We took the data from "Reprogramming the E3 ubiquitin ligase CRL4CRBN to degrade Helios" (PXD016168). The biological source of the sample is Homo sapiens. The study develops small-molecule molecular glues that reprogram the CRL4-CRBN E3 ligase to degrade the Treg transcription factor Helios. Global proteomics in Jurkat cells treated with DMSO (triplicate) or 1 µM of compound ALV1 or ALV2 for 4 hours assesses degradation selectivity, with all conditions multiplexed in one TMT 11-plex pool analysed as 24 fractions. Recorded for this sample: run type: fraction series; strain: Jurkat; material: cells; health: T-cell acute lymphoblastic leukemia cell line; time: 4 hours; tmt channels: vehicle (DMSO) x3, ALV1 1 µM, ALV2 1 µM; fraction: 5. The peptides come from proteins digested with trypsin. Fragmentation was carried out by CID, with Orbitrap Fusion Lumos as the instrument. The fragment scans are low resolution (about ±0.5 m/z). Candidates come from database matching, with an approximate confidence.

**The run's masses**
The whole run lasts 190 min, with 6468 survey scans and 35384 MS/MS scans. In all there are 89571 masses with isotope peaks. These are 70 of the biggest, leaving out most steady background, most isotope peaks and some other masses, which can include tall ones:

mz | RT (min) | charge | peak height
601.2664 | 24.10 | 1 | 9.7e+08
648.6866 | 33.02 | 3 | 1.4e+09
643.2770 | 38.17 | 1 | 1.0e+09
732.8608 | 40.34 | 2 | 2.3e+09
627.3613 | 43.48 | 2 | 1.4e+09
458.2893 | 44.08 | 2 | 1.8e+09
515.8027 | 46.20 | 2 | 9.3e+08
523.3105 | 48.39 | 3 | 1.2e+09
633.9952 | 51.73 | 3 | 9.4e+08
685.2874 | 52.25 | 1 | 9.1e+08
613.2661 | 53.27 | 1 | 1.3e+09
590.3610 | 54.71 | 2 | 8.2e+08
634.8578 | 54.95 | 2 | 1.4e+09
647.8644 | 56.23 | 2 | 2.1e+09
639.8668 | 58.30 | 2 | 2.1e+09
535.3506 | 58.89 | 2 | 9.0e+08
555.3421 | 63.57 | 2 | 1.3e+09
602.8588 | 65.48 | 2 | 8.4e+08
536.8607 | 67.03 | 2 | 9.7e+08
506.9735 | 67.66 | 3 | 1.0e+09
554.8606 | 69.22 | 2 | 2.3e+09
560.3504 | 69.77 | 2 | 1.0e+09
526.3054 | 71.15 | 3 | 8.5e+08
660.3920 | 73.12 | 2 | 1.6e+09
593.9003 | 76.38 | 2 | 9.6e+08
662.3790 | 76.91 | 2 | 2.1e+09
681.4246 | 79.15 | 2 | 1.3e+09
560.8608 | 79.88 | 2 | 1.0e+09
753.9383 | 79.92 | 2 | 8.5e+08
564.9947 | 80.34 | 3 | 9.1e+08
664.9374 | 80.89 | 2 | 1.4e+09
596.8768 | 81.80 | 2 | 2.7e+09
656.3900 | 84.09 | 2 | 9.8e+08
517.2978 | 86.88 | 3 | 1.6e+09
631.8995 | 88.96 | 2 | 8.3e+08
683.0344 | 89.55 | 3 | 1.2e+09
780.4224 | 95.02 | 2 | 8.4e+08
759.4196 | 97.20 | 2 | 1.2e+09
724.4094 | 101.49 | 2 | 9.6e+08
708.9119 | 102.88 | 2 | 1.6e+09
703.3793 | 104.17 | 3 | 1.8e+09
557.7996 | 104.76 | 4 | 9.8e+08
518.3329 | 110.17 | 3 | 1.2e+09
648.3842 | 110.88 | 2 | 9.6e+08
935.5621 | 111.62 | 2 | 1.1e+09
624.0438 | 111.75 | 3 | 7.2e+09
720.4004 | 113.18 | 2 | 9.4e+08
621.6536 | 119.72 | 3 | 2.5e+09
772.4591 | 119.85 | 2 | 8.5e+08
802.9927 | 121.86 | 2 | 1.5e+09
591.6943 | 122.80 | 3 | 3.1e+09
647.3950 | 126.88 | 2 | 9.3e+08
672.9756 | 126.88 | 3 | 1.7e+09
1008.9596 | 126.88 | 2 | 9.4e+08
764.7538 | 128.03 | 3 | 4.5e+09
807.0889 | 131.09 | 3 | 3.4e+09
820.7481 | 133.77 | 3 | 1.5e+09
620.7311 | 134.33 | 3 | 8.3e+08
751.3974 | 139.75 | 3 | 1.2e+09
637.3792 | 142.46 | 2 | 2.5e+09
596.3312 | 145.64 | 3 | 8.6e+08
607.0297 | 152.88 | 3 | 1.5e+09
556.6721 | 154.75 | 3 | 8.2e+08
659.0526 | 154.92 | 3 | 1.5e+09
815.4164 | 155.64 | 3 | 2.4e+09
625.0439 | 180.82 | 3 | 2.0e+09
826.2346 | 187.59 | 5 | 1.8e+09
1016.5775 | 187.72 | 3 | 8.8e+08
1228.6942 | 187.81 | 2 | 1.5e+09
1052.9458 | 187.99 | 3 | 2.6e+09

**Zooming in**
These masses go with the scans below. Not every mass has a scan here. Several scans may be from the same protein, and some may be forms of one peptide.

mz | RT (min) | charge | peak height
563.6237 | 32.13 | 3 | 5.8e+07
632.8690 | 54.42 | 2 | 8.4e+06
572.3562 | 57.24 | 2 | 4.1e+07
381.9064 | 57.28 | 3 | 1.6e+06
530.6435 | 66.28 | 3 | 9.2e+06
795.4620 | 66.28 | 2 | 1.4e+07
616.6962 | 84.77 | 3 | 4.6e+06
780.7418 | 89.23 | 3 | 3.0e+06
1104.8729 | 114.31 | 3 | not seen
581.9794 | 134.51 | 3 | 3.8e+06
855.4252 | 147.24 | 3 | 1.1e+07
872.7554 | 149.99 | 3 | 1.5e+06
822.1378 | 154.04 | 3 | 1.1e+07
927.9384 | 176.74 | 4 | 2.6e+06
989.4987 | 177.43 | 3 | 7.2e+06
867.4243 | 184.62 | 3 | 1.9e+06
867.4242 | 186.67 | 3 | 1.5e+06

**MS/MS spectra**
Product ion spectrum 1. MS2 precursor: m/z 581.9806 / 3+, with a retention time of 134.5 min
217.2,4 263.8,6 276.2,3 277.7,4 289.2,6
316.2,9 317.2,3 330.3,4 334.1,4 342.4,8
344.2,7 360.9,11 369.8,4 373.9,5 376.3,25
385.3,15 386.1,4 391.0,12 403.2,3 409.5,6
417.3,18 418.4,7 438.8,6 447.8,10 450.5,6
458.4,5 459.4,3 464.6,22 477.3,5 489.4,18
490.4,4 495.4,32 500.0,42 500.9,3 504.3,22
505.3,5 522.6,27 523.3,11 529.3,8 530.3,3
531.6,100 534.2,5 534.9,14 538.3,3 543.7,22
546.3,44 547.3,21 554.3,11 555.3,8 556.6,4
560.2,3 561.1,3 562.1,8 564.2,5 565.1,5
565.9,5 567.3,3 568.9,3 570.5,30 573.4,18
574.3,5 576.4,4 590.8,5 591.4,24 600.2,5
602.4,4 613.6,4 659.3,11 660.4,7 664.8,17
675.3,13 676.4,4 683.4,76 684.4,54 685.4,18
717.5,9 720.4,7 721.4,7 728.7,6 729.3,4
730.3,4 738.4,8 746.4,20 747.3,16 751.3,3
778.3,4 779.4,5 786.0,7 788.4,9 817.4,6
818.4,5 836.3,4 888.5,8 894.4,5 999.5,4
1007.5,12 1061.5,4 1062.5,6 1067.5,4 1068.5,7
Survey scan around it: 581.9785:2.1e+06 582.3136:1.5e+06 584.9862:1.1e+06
First choice: (tmt)-NPLEPFASLEQNR
Estimated probability: 0.99
Identified fragments: y9++ (531.6) | b4+ (683.4) | y4+ (546.3) | b7++ (500.0) | b6++ (464.6) | b8++ (543.7) | y4+ isotope (547.3) | y6+ (746.4) | y3+ (417.3) | b10++ (664.8) | b3+ (554.3) | y5+ (659.3) | a1+ (316.2) | y4-NH3+ (529.3) | b1+ (344.2) | y3+ isotope (418.4) | y2+ (289.2) | y7+ (817.4) | y9+ (1061.5) | y4-NH3+ isotope (530.3)

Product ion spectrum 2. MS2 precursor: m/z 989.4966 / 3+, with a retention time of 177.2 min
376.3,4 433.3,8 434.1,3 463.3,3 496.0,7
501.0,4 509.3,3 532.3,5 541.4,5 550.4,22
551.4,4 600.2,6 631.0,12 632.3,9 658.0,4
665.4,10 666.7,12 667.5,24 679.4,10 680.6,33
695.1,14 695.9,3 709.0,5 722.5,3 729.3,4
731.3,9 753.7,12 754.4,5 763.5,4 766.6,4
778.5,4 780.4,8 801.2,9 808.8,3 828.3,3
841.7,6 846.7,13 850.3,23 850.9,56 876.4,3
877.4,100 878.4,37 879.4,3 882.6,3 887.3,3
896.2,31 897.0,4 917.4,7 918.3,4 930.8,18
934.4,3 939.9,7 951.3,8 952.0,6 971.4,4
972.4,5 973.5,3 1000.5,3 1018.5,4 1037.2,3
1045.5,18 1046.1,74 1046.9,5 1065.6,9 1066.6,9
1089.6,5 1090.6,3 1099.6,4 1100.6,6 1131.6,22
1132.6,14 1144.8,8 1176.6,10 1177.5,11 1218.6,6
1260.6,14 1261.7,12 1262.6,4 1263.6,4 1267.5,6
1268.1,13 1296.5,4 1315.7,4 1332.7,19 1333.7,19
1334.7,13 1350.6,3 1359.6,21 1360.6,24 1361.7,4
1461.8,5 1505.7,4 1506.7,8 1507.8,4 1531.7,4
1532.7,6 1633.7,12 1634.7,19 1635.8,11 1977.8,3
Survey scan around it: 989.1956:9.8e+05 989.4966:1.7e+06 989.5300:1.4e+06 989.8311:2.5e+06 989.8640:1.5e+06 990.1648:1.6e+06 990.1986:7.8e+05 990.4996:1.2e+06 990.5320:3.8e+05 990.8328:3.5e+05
First choice: (tmt)-VC(cam)IDAETLEVGDC(cam)VSVIPDDSSK(tmt)
Estimated probability: 0.99
Identified fragments: y6+ (877.4) | y6+ isotope (878.4) | b10++ (680.6) | b14++ (896.2) | b8+ (1131.6) | y3+ (550.4) | b10+ (1359.6) | b17++ (1045.5) | b8+ isotope (1132.6) | b9+ (1260.6) | b13++ (846.7) | b9+ isotope (1261.7) | b9++ (631.0) | y9+ (1176.6) | y4+ (665.4) | y5+ (780.4) | b6+ (917.4) | y12-H2O+ (1532.7) | b11++ (709.0) | y7-H2O+ (972.4) | y8+ (1089.6) | y3-H2O+ (532.3) | y3+ isotope (551.4) | b12+ (1531.7) | b6+ isotope (918.3) | b7+ (1018.5) | y1+ (376.3) | y2+ (463.3) | b7-H2O+ (1000.5) | y8+ isotope (1090.6)

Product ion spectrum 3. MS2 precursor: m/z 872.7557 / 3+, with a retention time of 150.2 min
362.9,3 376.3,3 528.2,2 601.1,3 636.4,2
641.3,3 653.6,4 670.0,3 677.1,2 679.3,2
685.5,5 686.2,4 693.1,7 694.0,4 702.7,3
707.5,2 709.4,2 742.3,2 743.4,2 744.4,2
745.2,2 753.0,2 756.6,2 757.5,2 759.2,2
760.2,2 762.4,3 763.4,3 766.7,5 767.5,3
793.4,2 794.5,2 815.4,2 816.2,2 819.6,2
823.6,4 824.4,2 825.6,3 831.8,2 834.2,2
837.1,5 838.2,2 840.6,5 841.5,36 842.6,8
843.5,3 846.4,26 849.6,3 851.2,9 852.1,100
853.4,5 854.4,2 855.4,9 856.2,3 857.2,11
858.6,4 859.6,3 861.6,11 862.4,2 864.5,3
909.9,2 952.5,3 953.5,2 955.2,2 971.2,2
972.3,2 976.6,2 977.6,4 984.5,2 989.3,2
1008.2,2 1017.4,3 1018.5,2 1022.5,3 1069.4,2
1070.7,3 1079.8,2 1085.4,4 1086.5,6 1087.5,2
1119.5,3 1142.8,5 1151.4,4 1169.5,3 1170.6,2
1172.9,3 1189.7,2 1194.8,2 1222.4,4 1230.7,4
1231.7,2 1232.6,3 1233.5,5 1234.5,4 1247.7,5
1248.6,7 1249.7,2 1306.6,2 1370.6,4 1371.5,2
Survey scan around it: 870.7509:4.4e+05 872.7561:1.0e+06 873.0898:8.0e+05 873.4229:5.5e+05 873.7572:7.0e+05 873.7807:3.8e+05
First choice: (tmt)-SPNLTQFTEHFNNM(ox)SYWVR
Estimated probability: 0.98
Identified fragments: y6+ (857.2) | b9+ (1247.7) | y8+ (1085.4) | b4+ (641.3) | y9+ (1232.6) | b7+ (1017.4) | b7+ isotope (1018.5) | b5+ (742.3)

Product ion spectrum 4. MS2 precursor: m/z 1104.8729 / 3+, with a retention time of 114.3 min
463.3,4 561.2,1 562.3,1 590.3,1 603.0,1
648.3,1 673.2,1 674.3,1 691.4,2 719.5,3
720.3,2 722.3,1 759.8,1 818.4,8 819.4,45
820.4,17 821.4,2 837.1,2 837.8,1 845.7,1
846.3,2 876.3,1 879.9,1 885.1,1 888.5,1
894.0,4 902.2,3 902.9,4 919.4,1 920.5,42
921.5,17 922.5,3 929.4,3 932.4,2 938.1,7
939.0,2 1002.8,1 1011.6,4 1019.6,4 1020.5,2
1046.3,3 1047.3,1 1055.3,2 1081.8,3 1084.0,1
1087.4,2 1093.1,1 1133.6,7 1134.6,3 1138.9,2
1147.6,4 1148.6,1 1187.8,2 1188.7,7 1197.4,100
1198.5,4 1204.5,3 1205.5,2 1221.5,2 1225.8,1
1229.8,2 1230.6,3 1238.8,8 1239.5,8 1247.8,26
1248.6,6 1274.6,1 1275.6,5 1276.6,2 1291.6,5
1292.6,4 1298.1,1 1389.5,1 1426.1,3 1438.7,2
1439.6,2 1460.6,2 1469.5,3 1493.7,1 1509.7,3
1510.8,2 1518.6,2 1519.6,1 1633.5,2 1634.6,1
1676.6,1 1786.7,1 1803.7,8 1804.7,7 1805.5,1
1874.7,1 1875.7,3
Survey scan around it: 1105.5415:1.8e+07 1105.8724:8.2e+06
First choice: (tmt)-SEDSAVNNTQNEDGIAFSANVTPC(cam)VSK(tmt)
Estimated probability: 0.99
Identified fragments: b21++ (1197.4) | y5+ (819.4) | y6+ (920.5) | b22++ (1247.8) | y6+ isotope (921.5) | y5+ isotope (820.4) | b22-H2O++ (1238.8) | b6+ (818.4) | b15+ (1803.7) | b16++ (938.1) | y8+ (1133.6) | b15+ isotope (1804.7) | b10+ (1275.6) | y10+ (1291.6) | y2+ (463.3) | y10+ isotope (1292.6) | b17++ (1011.6) | y9+ (1204.5) | y8+ isotope (1134.6) | b5+ (719.5) | y12+ (1509.7) | a5+ (691.4) | b10+ isotope (1276.6) | b12+ (1518.6) | b7+ (932.4) | y9+ isotope (1205.5) | y12+ isotope (1510.8) | b5+ isotope (720.3) | b12+ isotope (1519.6)

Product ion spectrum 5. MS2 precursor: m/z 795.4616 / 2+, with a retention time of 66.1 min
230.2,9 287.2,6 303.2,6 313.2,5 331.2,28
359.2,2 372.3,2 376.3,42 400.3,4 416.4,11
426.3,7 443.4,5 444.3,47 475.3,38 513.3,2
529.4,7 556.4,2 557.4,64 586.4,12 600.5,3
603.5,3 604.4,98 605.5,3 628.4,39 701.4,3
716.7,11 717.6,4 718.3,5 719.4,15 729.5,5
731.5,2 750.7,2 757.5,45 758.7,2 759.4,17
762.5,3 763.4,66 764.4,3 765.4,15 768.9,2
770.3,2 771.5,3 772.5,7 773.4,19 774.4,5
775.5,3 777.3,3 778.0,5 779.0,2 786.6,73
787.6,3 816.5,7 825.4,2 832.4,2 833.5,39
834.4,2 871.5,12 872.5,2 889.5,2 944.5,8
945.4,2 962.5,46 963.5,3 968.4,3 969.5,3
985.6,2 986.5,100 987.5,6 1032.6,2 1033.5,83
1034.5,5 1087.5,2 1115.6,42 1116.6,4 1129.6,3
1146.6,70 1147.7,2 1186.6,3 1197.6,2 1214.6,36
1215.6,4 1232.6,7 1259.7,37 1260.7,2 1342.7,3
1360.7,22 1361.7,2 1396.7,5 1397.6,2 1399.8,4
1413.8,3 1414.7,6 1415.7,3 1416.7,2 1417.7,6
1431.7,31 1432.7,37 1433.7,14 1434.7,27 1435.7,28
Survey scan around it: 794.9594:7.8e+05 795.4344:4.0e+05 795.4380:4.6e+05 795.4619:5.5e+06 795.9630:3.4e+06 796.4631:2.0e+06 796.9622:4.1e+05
First choice: (tmt)-TILAENDEVK(tmt)
Estimated probability: 0.99
Identified fragments: b7+ (986.5) | y3+ (604.4) | y7+ (1033.5) | p-H2O++ (786.6) | y8+ (1146.6) | b3+ (557.4) | b2+ (444.3) | y6+ (962.5) | b5+ (757.5) | b8+ (1115.6) | y1+ (376.3) | y5+ (833.5) | b4+ (628.4) | y2+ (475.3) | y9+ (1259.7) | b9+ (1214.6) | b1+ (331.2) | y4+ (719.4) | b6+ (871.5) | y3-H2O+ (586.4) | a2+ (416.4) | y6-H2O+ (944.5) | b2-H2O+ (426.3) | y5-NH3+ (816.5) | a3+ (529.4) | b7+ isotope (987.5) | a1+ (303.2) | a5+ (729.5) | y7+ isotope (1034.5) | b9+ isotope (1215.6) | b8+ isotope (1116.6) | y4-H2O+ (701.4) | a4+ (600.5) | a9+ (1186.6) | y3+ isotope (605.5) | b7-NH3+ (969.5) | y8-NH3+ (1129.6) | y6+ isotope (963.5) | y1-NH3+ (359.2) | y9+ isotope (1260.7) | b9-NH3+ (1197.6) | y8+ isotope (1147.7) | y5+ isotope (834.4) | b6+ isotope (872.5)

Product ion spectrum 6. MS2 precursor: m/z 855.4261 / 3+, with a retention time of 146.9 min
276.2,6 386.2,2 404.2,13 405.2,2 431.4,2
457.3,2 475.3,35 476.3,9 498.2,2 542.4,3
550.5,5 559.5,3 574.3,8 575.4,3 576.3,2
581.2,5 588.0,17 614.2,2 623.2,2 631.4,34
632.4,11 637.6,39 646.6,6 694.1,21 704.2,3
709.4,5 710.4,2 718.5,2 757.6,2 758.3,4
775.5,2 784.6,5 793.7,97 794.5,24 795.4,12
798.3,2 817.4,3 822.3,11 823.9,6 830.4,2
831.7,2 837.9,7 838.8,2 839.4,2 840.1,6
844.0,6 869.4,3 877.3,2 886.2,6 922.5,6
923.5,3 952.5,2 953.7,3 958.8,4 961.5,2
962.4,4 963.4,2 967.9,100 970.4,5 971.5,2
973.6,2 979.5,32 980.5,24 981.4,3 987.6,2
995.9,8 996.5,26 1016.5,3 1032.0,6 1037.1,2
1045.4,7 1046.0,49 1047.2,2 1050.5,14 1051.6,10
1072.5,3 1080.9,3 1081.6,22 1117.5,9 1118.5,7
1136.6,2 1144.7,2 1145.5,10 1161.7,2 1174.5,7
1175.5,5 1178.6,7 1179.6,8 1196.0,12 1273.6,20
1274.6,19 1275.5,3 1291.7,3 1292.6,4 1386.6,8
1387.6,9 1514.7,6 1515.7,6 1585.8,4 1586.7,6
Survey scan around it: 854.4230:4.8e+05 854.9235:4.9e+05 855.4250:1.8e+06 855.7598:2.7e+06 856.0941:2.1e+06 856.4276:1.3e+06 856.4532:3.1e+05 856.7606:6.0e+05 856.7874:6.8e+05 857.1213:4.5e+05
First choice: (tmt)-MGYQC(cam)TFGVLQAGQYGVAQTR
Estimated probability: 0.99
Identified fragments: b15++ (967.9) | b12++ (793.7) | y12-H2O++ or b9++ (637.6) | y4+ (475.3) | y6+ (631.4) | y9+ (979.5) | y9+ isotope (980.5) | y7+ (794.5) | b10++ (694.1) | b9+ (1273.6) | b9+ isotope (1274.6) | b8++ (588.0) | y10+ (1050.5) | y3+ (404.2) | b20++ (1196.0) | y7+ isotope (795.4) | y6+ isotope (632.4) | b13++ (822.3) | b19++ (1145.5) | y10+ isotope (1051.6) | y4+ isotope (476.3) | b7+ (1117.5) | b16++ (995.9) | b10+ (1386.6) | y5+ (574.3) | y11+ (1178.6) | b7+ isotope (1118.5) | b8+ (1174.5) | y8+ (922.5) | y2+ (276.2) | b11+ isotope (1515.7) | b11+ (1514.7) | b8+ isotope (1175.5) | b6+ (970.4) | b4+ (709.4) | y9-NH3+ (962.4) | b12+ (1585.8) | y12+ (1291.7) | b5+ (869.4) | y5+ isotope (575.4) | y8+ isotope (923.5) | b6+ isotope (971.5) | y4-H2O+ (457.3) | y9-NH3+ isotope (963.4) | b4+ isotope (710.4) | y3+ isotope (405.2)

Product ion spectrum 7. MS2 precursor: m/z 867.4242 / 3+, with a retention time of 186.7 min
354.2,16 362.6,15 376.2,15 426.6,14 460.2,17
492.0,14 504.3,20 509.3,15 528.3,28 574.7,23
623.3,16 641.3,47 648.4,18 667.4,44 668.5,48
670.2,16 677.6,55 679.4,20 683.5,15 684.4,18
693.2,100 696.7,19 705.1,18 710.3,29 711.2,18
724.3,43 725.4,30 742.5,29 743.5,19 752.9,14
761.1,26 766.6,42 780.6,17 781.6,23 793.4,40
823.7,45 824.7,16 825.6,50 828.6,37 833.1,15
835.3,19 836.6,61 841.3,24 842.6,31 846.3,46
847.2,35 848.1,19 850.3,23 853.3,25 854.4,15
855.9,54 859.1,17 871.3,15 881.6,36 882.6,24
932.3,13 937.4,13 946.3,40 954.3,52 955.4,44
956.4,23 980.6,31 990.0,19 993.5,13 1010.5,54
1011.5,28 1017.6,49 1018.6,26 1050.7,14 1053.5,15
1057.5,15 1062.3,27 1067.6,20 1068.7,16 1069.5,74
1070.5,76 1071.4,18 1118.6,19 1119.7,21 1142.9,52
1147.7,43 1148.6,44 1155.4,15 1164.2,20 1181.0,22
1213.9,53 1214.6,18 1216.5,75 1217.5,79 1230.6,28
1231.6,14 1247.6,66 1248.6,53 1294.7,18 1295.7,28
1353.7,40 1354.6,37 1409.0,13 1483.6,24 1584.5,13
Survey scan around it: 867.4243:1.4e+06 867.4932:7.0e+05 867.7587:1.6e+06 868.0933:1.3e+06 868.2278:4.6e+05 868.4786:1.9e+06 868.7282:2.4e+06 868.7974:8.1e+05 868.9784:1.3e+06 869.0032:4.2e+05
Compared with scan 3, this peptide measures about 15.99 Da lighter. The peaks in common include scan 3's b4+, b7+ and b9+. Shifted by that mass: scan 3's y6+ to 841.3, y8+ to 1069.5, y9+ to 1216.5.
First choice: (tmt)-SPNLTQFTEHFNNMSYWVR
Estimated probability: 0.99
Identified fragments: b10++ (693.2) | y9+ (1216.5) | y8+ (1069.5) | b9+ (1247.6) | y10++ (677.6) | b9+ isotope (1248.6) | b18++ (1213.9) | y18++ (1142.9) | b7+ (1017.6) | b4+ (641.3) | b12++ (823.7) | y7+ (955.4) | b11++ (766.6) | b14++ (946.3) | y10+ (1353.7) | y10+ isotope (1354.6) | y15++ (980.6) | y5+ (710.3) | b3+ (528.3) | b7+ isotope (1018.6) | y6+ (841.3) | y7+ isotope (956.4) | b17++ (1164.2) | b8+ (1118.6) | y5+ isotope (711.2) | y3+ (460.2) | y4+ (623.3)

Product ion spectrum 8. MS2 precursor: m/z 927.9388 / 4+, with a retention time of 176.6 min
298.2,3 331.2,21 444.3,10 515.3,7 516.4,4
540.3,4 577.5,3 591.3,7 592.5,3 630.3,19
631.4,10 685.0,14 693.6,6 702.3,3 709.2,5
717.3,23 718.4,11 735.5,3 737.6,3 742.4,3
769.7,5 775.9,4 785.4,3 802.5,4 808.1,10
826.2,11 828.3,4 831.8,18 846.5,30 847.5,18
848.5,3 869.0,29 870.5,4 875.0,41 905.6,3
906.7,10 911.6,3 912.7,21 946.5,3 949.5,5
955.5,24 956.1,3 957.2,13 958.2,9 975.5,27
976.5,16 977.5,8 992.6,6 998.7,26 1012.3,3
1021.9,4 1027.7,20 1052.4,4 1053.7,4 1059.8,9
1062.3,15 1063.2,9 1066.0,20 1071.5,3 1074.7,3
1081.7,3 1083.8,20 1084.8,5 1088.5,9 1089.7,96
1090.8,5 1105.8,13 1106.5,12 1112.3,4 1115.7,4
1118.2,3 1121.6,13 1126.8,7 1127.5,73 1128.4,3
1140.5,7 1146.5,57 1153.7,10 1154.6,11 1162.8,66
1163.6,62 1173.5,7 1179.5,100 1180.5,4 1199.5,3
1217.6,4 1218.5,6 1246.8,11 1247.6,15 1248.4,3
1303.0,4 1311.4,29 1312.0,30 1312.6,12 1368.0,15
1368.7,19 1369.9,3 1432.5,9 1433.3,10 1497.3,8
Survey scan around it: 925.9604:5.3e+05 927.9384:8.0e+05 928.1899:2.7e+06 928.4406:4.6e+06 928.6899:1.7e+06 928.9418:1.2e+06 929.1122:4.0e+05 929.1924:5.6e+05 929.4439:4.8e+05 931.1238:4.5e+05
First choice: (tmt)-ITFPGC(cam)FTNTC(cam)C(cam)SHPLSNPAELEESDALGVR
Estimated probability: 0.99
Identified fragments: b18++ (1162.8) | y8+ (846.5) | b21++ (1311.4) | y9+ (975.5) | y7+ (717.3) | y3+ (331.2) | b10+ (1368.7) | y6+ (630.3) | y8+ isotope (847.5) | y9+ isotope (976.5) | b16++ (1062.3) | b22++ (1368.0) | b17++ (1105.8) | b14++ (957.2) | b20++ (1246.8) | y7+ isotope (718.4) | y4+ or b2+ (444.3) | y6+ isotope (631.4) | b8+ or b18-H2O++ (1153.7) | y10+ (1088.5) | b23++ (1432.5) | y5+ (515.3) | b3+ (591.3) | y11+ (1217.6) | b3+ isotope (592.5) | y11-H2O+ (1199.5)

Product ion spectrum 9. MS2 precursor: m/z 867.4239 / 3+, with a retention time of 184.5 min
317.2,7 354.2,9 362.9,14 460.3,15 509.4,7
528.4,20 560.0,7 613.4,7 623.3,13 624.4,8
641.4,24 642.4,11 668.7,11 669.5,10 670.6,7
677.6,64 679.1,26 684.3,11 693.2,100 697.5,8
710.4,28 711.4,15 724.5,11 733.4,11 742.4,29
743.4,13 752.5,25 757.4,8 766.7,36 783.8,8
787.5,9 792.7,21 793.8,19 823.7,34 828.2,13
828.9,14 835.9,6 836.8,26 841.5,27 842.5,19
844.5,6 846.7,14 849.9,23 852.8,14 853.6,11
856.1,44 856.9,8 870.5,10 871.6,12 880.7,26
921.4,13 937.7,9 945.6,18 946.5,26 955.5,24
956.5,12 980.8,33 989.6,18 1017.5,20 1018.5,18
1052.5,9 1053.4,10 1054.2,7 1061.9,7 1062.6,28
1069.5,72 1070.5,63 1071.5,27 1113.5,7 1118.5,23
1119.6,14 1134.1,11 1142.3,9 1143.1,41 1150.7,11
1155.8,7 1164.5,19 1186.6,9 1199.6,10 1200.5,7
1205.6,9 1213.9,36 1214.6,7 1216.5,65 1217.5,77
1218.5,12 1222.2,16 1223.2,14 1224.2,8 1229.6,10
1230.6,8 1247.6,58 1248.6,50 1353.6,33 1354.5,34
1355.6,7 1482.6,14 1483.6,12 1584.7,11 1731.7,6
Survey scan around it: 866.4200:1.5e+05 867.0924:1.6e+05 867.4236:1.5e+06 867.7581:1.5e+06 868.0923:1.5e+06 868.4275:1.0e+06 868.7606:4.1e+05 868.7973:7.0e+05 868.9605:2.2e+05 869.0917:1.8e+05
The same precursor as scan 7, but 2 min earlier. Shared peaks include that scan's y5+, y6+, y7+, y8+, y9+, y10+, y10++ and y15++.
First choice: (tmt)-SPNLTQFTEHFNNMSYWVR
Estimated probability: 0.99
Identified fragments: b10++ (693.2) | y8+ (1069.5) | y9+ (1216.5) | y10++ (677.6) | b9+ (1247.6) | b9+ isotope (1248.6) | b18++ (1213.9) | b11++ (766.7) | b12++ (823.7) | y10+ isotope (1354.5) | y15++ (980.8) | y10+ (1353.6) | b5+ (742.4) | y5+ (710.4) | y6+ (841.5) | b13++ (880.7) | b4+ (641.4) | y7+ (955.5) | b8+ (1118.5) | y12++ (792.7) | b3+ (528.4) | b7+ (1017.5) | b17++ (1164.5) | b15++ (989.6) | y5+ isotope (711.4) | y3+ (460.3) | b8+ isotope (1119.6) | y11+ (1482.6) | b5+ isotope (743.4) | y4+ (623.3) | y7+ isotope (956.5) | y11+ isotope (1483.6) | b13-H2O++ (871.6) | b4+ isotope (642.4) | b5-H2O+ (724.5) | b6+ (870.5) | b9-H2O+ (1229.6) | y8-NH3+ (1052.5) | b9-H2O+ isotope (1230.6) | b11-H2O++ (757.4) | b8++ (560.0) | b16-H2O++ (1061.9) | b1+ (317.2) | b7++ (509.4) | a4+ (613.4)

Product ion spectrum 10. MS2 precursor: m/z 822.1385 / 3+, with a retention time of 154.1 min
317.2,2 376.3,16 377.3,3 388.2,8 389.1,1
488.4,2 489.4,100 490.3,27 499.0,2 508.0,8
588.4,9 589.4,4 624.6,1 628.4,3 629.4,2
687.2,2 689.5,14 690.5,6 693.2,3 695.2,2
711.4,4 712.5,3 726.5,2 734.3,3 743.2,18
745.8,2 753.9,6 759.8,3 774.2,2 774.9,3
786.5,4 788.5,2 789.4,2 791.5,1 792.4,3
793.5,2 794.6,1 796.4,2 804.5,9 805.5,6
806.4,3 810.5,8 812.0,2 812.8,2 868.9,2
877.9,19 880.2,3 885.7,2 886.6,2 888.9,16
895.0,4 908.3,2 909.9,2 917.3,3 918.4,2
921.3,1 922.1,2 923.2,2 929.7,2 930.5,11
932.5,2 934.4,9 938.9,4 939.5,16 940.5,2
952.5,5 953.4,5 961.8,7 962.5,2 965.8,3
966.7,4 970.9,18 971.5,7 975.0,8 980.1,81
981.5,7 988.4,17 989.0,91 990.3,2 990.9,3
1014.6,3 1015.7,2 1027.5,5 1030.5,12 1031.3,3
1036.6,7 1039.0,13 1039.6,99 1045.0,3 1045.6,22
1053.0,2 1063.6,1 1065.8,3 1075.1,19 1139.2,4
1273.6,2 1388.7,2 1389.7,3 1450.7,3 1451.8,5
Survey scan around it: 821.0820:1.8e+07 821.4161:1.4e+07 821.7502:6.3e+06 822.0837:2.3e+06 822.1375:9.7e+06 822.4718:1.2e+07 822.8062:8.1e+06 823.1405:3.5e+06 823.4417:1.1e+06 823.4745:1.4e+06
First choice: STQAPLIIRPDSGNPLDTVLK(tmt)
Estimated probability: 0.99
Identified fragments: y2+ (489.4) | y17++ (1039.6) | y2+ isotope (490.3) | y18++ (1075.1) | y14++ (877.9) | y12++ (743.2) | b19++ (988.4) | b17++ (888.9) | y1+ (376.3) | y4+ (689.5) | y17-NH3++ or y17-H2O++ (1030.5) | y5+ (804.5) | y15++ (934.4) | y3+ (588.4) | y7++ (508.0) | b4+ (388.2) | y4+ isotope (690.5) | y5+ isotope (805.5) | b7+ (711.4) | y3+ isotope (589.4) | y5-H2O+ (786.5) | b14+ (1450.7) | y7+ (1014.6) | y1+ isotope (377.3) | y7+ isotope (1015.7) | b3+ (317.2) | b4+ isotope (389.1)

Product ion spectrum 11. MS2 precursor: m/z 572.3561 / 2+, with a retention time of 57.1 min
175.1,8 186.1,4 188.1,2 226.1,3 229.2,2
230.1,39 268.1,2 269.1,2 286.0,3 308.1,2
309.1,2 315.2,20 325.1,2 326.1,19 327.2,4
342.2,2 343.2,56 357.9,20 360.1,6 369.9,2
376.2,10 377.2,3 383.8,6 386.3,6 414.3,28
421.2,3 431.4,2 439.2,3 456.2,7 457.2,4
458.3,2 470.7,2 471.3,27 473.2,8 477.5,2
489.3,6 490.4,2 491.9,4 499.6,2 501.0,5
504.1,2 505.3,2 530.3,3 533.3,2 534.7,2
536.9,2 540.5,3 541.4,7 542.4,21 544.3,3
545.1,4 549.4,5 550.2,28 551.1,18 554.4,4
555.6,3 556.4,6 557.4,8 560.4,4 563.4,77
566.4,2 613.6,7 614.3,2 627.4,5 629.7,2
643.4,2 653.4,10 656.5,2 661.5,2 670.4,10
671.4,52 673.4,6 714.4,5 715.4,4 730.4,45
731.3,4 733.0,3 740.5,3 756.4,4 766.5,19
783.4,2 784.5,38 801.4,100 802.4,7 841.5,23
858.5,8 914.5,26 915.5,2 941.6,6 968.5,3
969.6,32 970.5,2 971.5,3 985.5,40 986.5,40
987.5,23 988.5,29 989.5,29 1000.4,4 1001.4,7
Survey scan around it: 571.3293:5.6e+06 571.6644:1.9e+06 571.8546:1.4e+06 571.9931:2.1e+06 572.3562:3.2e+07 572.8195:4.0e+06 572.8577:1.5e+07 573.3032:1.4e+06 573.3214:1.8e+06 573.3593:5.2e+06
First choice: (tmt)-LAGVTLGQR
Estimated probability: 0.99
Identified fragments: y8+ (801.4) | p-H2O++ (563.4) | b1+ (343.2) | b5+ (671.4) | y7+ (730.4) | b6+ (784.5) | b8+ (969.6) | b2+ (414.3) | b3+ (471.3) | b7+ (841.5) | a1+ (315.2) | b6-H2O+ (766.5) | b5-H2O+ (653.4) | y4+ (473.2) | y1+ (175.1) | y8+ isotope (802.4) | y6+ (673.4) | y5-H2O+ (556.4) | a8+ (941.6) | y3+ (360.1) | a2+ (386.3) | y7+ isotope (731.3) | b8+ isotope (970.5) | y8-H2O+ (783.4) | y3-H2O+ (342.2)

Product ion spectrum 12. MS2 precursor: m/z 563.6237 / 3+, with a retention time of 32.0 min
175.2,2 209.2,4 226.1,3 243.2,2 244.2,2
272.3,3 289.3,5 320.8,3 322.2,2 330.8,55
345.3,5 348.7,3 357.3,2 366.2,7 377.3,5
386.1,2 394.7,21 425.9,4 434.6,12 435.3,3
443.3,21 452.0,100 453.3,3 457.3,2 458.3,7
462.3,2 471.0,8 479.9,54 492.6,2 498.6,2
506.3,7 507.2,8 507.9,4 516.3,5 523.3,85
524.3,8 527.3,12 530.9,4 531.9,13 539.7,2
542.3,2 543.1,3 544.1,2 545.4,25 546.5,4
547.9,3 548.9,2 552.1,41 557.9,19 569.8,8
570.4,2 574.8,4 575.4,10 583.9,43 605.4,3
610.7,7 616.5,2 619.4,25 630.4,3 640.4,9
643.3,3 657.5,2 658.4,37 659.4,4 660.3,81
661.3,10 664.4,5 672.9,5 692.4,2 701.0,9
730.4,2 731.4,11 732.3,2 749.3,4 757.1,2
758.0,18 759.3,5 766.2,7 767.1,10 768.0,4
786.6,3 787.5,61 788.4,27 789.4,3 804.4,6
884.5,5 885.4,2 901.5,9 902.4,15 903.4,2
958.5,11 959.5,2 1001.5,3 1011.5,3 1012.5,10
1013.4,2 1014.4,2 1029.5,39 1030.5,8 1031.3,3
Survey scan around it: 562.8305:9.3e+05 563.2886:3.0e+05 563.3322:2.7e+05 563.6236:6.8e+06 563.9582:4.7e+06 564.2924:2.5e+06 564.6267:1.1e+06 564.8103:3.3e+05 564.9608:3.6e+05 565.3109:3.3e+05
First choice: (tmt)-DLSLENGAHAYNR
Estimated probability: 0.99
Identified fragments: y8++ (452.0) | y4+ (523.3) | y5+ (660.3) | b5+ (787.5) | y5++ (330.8) | b7++ (479.9) | b9++ (583.9) | b8+ (1029.5) | b4+ (658.4) | b3+ (545.4) | b10++ (619.4) | y7++ (394.7) | p-H2O+++ (557.9) | b12++ (758.0) | y8+ (902.4) | b3-H2O+ (527.3) | b7+ (958.5) | y6+ (731.4) | b8-NH3+ (1012.5) | y5+ isotope (661.3) | b6+ (901.5) | b11++ (701.0) | b4-H2O+ (640.4) | y4+ isotope (524.3) | b8+ isotope (1030.5) | b2+ (458.3) | y6++ (366.2) | y9++ (516.3) | b1+ (345.3) | y12++ (672.9) | y2+ (289.3) | b4+ isotope (659.4) | b3+ isotope (546.5) | y5-NH3+ (643.3) | b7+ isotope (959.5) | y1+ (175.2) | y11++ (616.5) | y8+ isotope (903.4) | y6+ isotope (732.3)

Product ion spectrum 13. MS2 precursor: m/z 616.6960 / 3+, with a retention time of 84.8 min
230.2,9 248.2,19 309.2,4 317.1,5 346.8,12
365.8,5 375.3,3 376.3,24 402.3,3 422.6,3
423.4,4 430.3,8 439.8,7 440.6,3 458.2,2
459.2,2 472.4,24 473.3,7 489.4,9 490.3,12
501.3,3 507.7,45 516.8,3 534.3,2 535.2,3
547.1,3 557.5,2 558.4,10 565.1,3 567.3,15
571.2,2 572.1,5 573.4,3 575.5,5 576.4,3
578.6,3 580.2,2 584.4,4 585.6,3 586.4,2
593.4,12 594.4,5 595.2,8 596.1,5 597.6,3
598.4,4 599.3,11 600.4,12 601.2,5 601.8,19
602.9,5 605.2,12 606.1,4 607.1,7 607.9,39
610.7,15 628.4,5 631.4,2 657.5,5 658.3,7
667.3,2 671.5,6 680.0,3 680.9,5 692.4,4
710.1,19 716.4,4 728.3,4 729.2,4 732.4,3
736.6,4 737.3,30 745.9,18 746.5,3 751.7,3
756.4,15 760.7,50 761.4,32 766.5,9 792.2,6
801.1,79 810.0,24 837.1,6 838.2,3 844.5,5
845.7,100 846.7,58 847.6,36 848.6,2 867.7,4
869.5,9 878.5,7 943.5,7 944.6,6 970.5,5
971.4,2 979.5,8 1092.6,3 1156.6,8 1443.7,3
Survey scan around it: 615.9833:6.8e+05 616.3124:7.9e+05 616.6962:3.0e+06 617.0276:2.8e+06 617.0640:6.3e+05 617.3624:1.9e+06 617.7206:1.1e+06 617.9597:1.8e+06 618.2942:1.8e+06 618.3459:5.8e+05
First choice: none found

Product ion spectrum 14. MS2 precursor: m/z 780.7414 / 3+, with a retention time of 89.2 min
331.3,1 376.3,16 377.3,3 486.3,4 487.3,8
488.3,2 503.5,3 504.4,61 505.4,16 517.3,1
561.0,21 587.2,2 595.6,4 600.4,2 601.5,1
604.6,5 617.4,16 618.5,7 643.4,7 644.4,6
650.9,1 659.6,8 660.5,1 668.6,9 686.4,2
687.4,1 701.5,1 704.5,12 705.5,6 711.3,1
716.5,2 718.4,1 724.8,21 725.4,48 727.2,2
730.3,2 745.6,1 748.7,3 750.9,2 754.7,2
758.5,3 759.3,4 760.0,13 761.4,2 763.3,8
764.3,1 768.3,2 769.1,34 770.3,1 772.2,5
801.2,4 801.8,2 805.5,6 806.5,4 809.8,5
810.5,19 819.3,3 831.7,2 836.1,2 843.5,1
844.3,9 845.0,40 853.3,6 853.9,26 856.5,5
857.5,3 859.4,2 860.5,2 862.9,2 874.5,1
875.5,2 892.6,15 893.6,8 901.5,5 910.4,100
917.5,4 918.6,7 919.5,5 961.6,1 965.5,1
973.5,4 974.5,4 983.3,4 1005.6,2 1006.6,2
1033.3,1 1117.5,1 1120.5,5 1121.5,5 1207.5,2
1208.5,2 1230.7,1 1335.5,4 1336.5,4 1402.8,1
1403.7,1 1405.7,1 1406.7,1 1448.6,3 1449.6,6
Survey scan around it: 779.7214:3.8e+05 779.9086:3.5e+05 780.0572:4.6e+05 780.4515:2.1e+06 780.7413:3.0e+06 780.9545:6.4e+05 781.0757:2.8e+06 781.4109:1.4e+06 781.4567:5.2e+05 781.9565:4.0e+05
First choice: (tmt)-QEDQENFSQISTSIQK(tmt)
Estimated probability: 0.99
Identified fragments: b14-H2O++ (910.4) | y2+ (504.4) | b7++ (561.0) | b10++ (724.8) | y3+ (617.4) | y2+ isotope (505.4) | y1+ (376.3) | y6+ (892.6) | y4+ (704.5) | b9++ (668.6) | b2+ (487.3) | y6+ isotope (893.6) | y3+ isotope (618.5) | y5+ (805.5) | y4+ isotope (705.5) | b7+ (1120.5) | y2-H2O+ (486.3) | b9+ (1335.5) | y5+ isotope (806.5) | b9+ isotope (1336.5) | b6+ (973.5) | y1+ isotope (377.3) | b10+ (1448.6) | y7+ (1005.6) | b5+ (859.4) | b2+ isotope (488.3) | y3-NH3+ (600.4)

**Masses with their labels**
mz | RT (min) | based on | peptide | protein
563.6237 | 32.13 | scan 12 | (tmt)-DLSLENGAHAYNR | DNMT1
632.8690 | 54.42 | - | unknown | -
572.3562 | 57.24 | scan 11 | (tmt)-LAGVTLGQR | DNMT1
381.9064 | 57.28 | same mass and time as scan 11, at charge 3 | (tmt)-LAGVTLGQR | DNMT1
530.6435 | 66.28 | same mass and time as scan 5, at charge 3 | (tmt)-TILAENDEVK(tmt) | JADE1
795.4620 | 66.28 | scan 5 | (tmt)-TILAENDEVK(tmt) | JADE1
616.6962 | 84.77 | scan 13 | unknown | -
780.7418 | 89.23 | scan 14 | (tmt)-QEDQENFSQISTSIQK(tmt) | NPAT
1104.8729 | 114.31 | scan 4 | (tmt)-SEDSAVNNTQNEDGIAFSANVTPC(cam)VSK(tmt) | NPAT
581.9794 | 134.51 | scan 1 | (tmt)-NPLEPFASLEQNR | JADE1
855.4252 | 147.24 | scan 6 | (tmt)-MGYQC(cam)TFGVLQAGQYGVAQTR | DNMT1
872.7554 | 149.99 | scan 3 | (tmt)-SPNLTQFTEHFNNM(ox)SYWVR | RAPGEF1
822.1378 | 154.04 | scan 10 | STQAPLIIRPDSGNPLDTVLK(tmt) | NAMPT
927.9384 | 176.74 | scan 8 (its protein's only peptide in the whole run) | (tmt)-ITFPGC(cam)FTNTC(cam)C(cam)SHPLSNPAELEESDALGVR | IDI1 (rests on one peptide)
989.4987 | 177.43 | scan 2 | (tmt)-VC(cam)IDAETLEVGDC(cam)VSVIPDDSSK(tmt) | DNMT1
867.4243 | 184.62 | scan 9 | (tmt)-SPNLTQFTEHFNNMSYWVR | RAPGEF1
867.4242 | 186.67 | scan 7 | (tmt)-SPNLTQFTEHFNNMSYWVR | RAPGEF1

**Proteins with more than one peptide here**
- Scans 1 and 5: 2 peptides of Protein Jade-1 (JADE1, Q6IE81). These scans cover residues 351-360 and 395-407 of its 842 residues.
- Scans 2, 6, 11 and 12: 4 peptides of DNA (cytosine-5)-methyltransferase 1 (DNMT1, P26358). These scans cover residues 89-101, 587-595, 750-772 and 1290-1310 of its 1616 residues.
- Scans 4 and 14: 2 peptides of Protein NPAT (NPAT, Q14207). These scans cover residues 410-425 and 819-845 of its 1427 residues.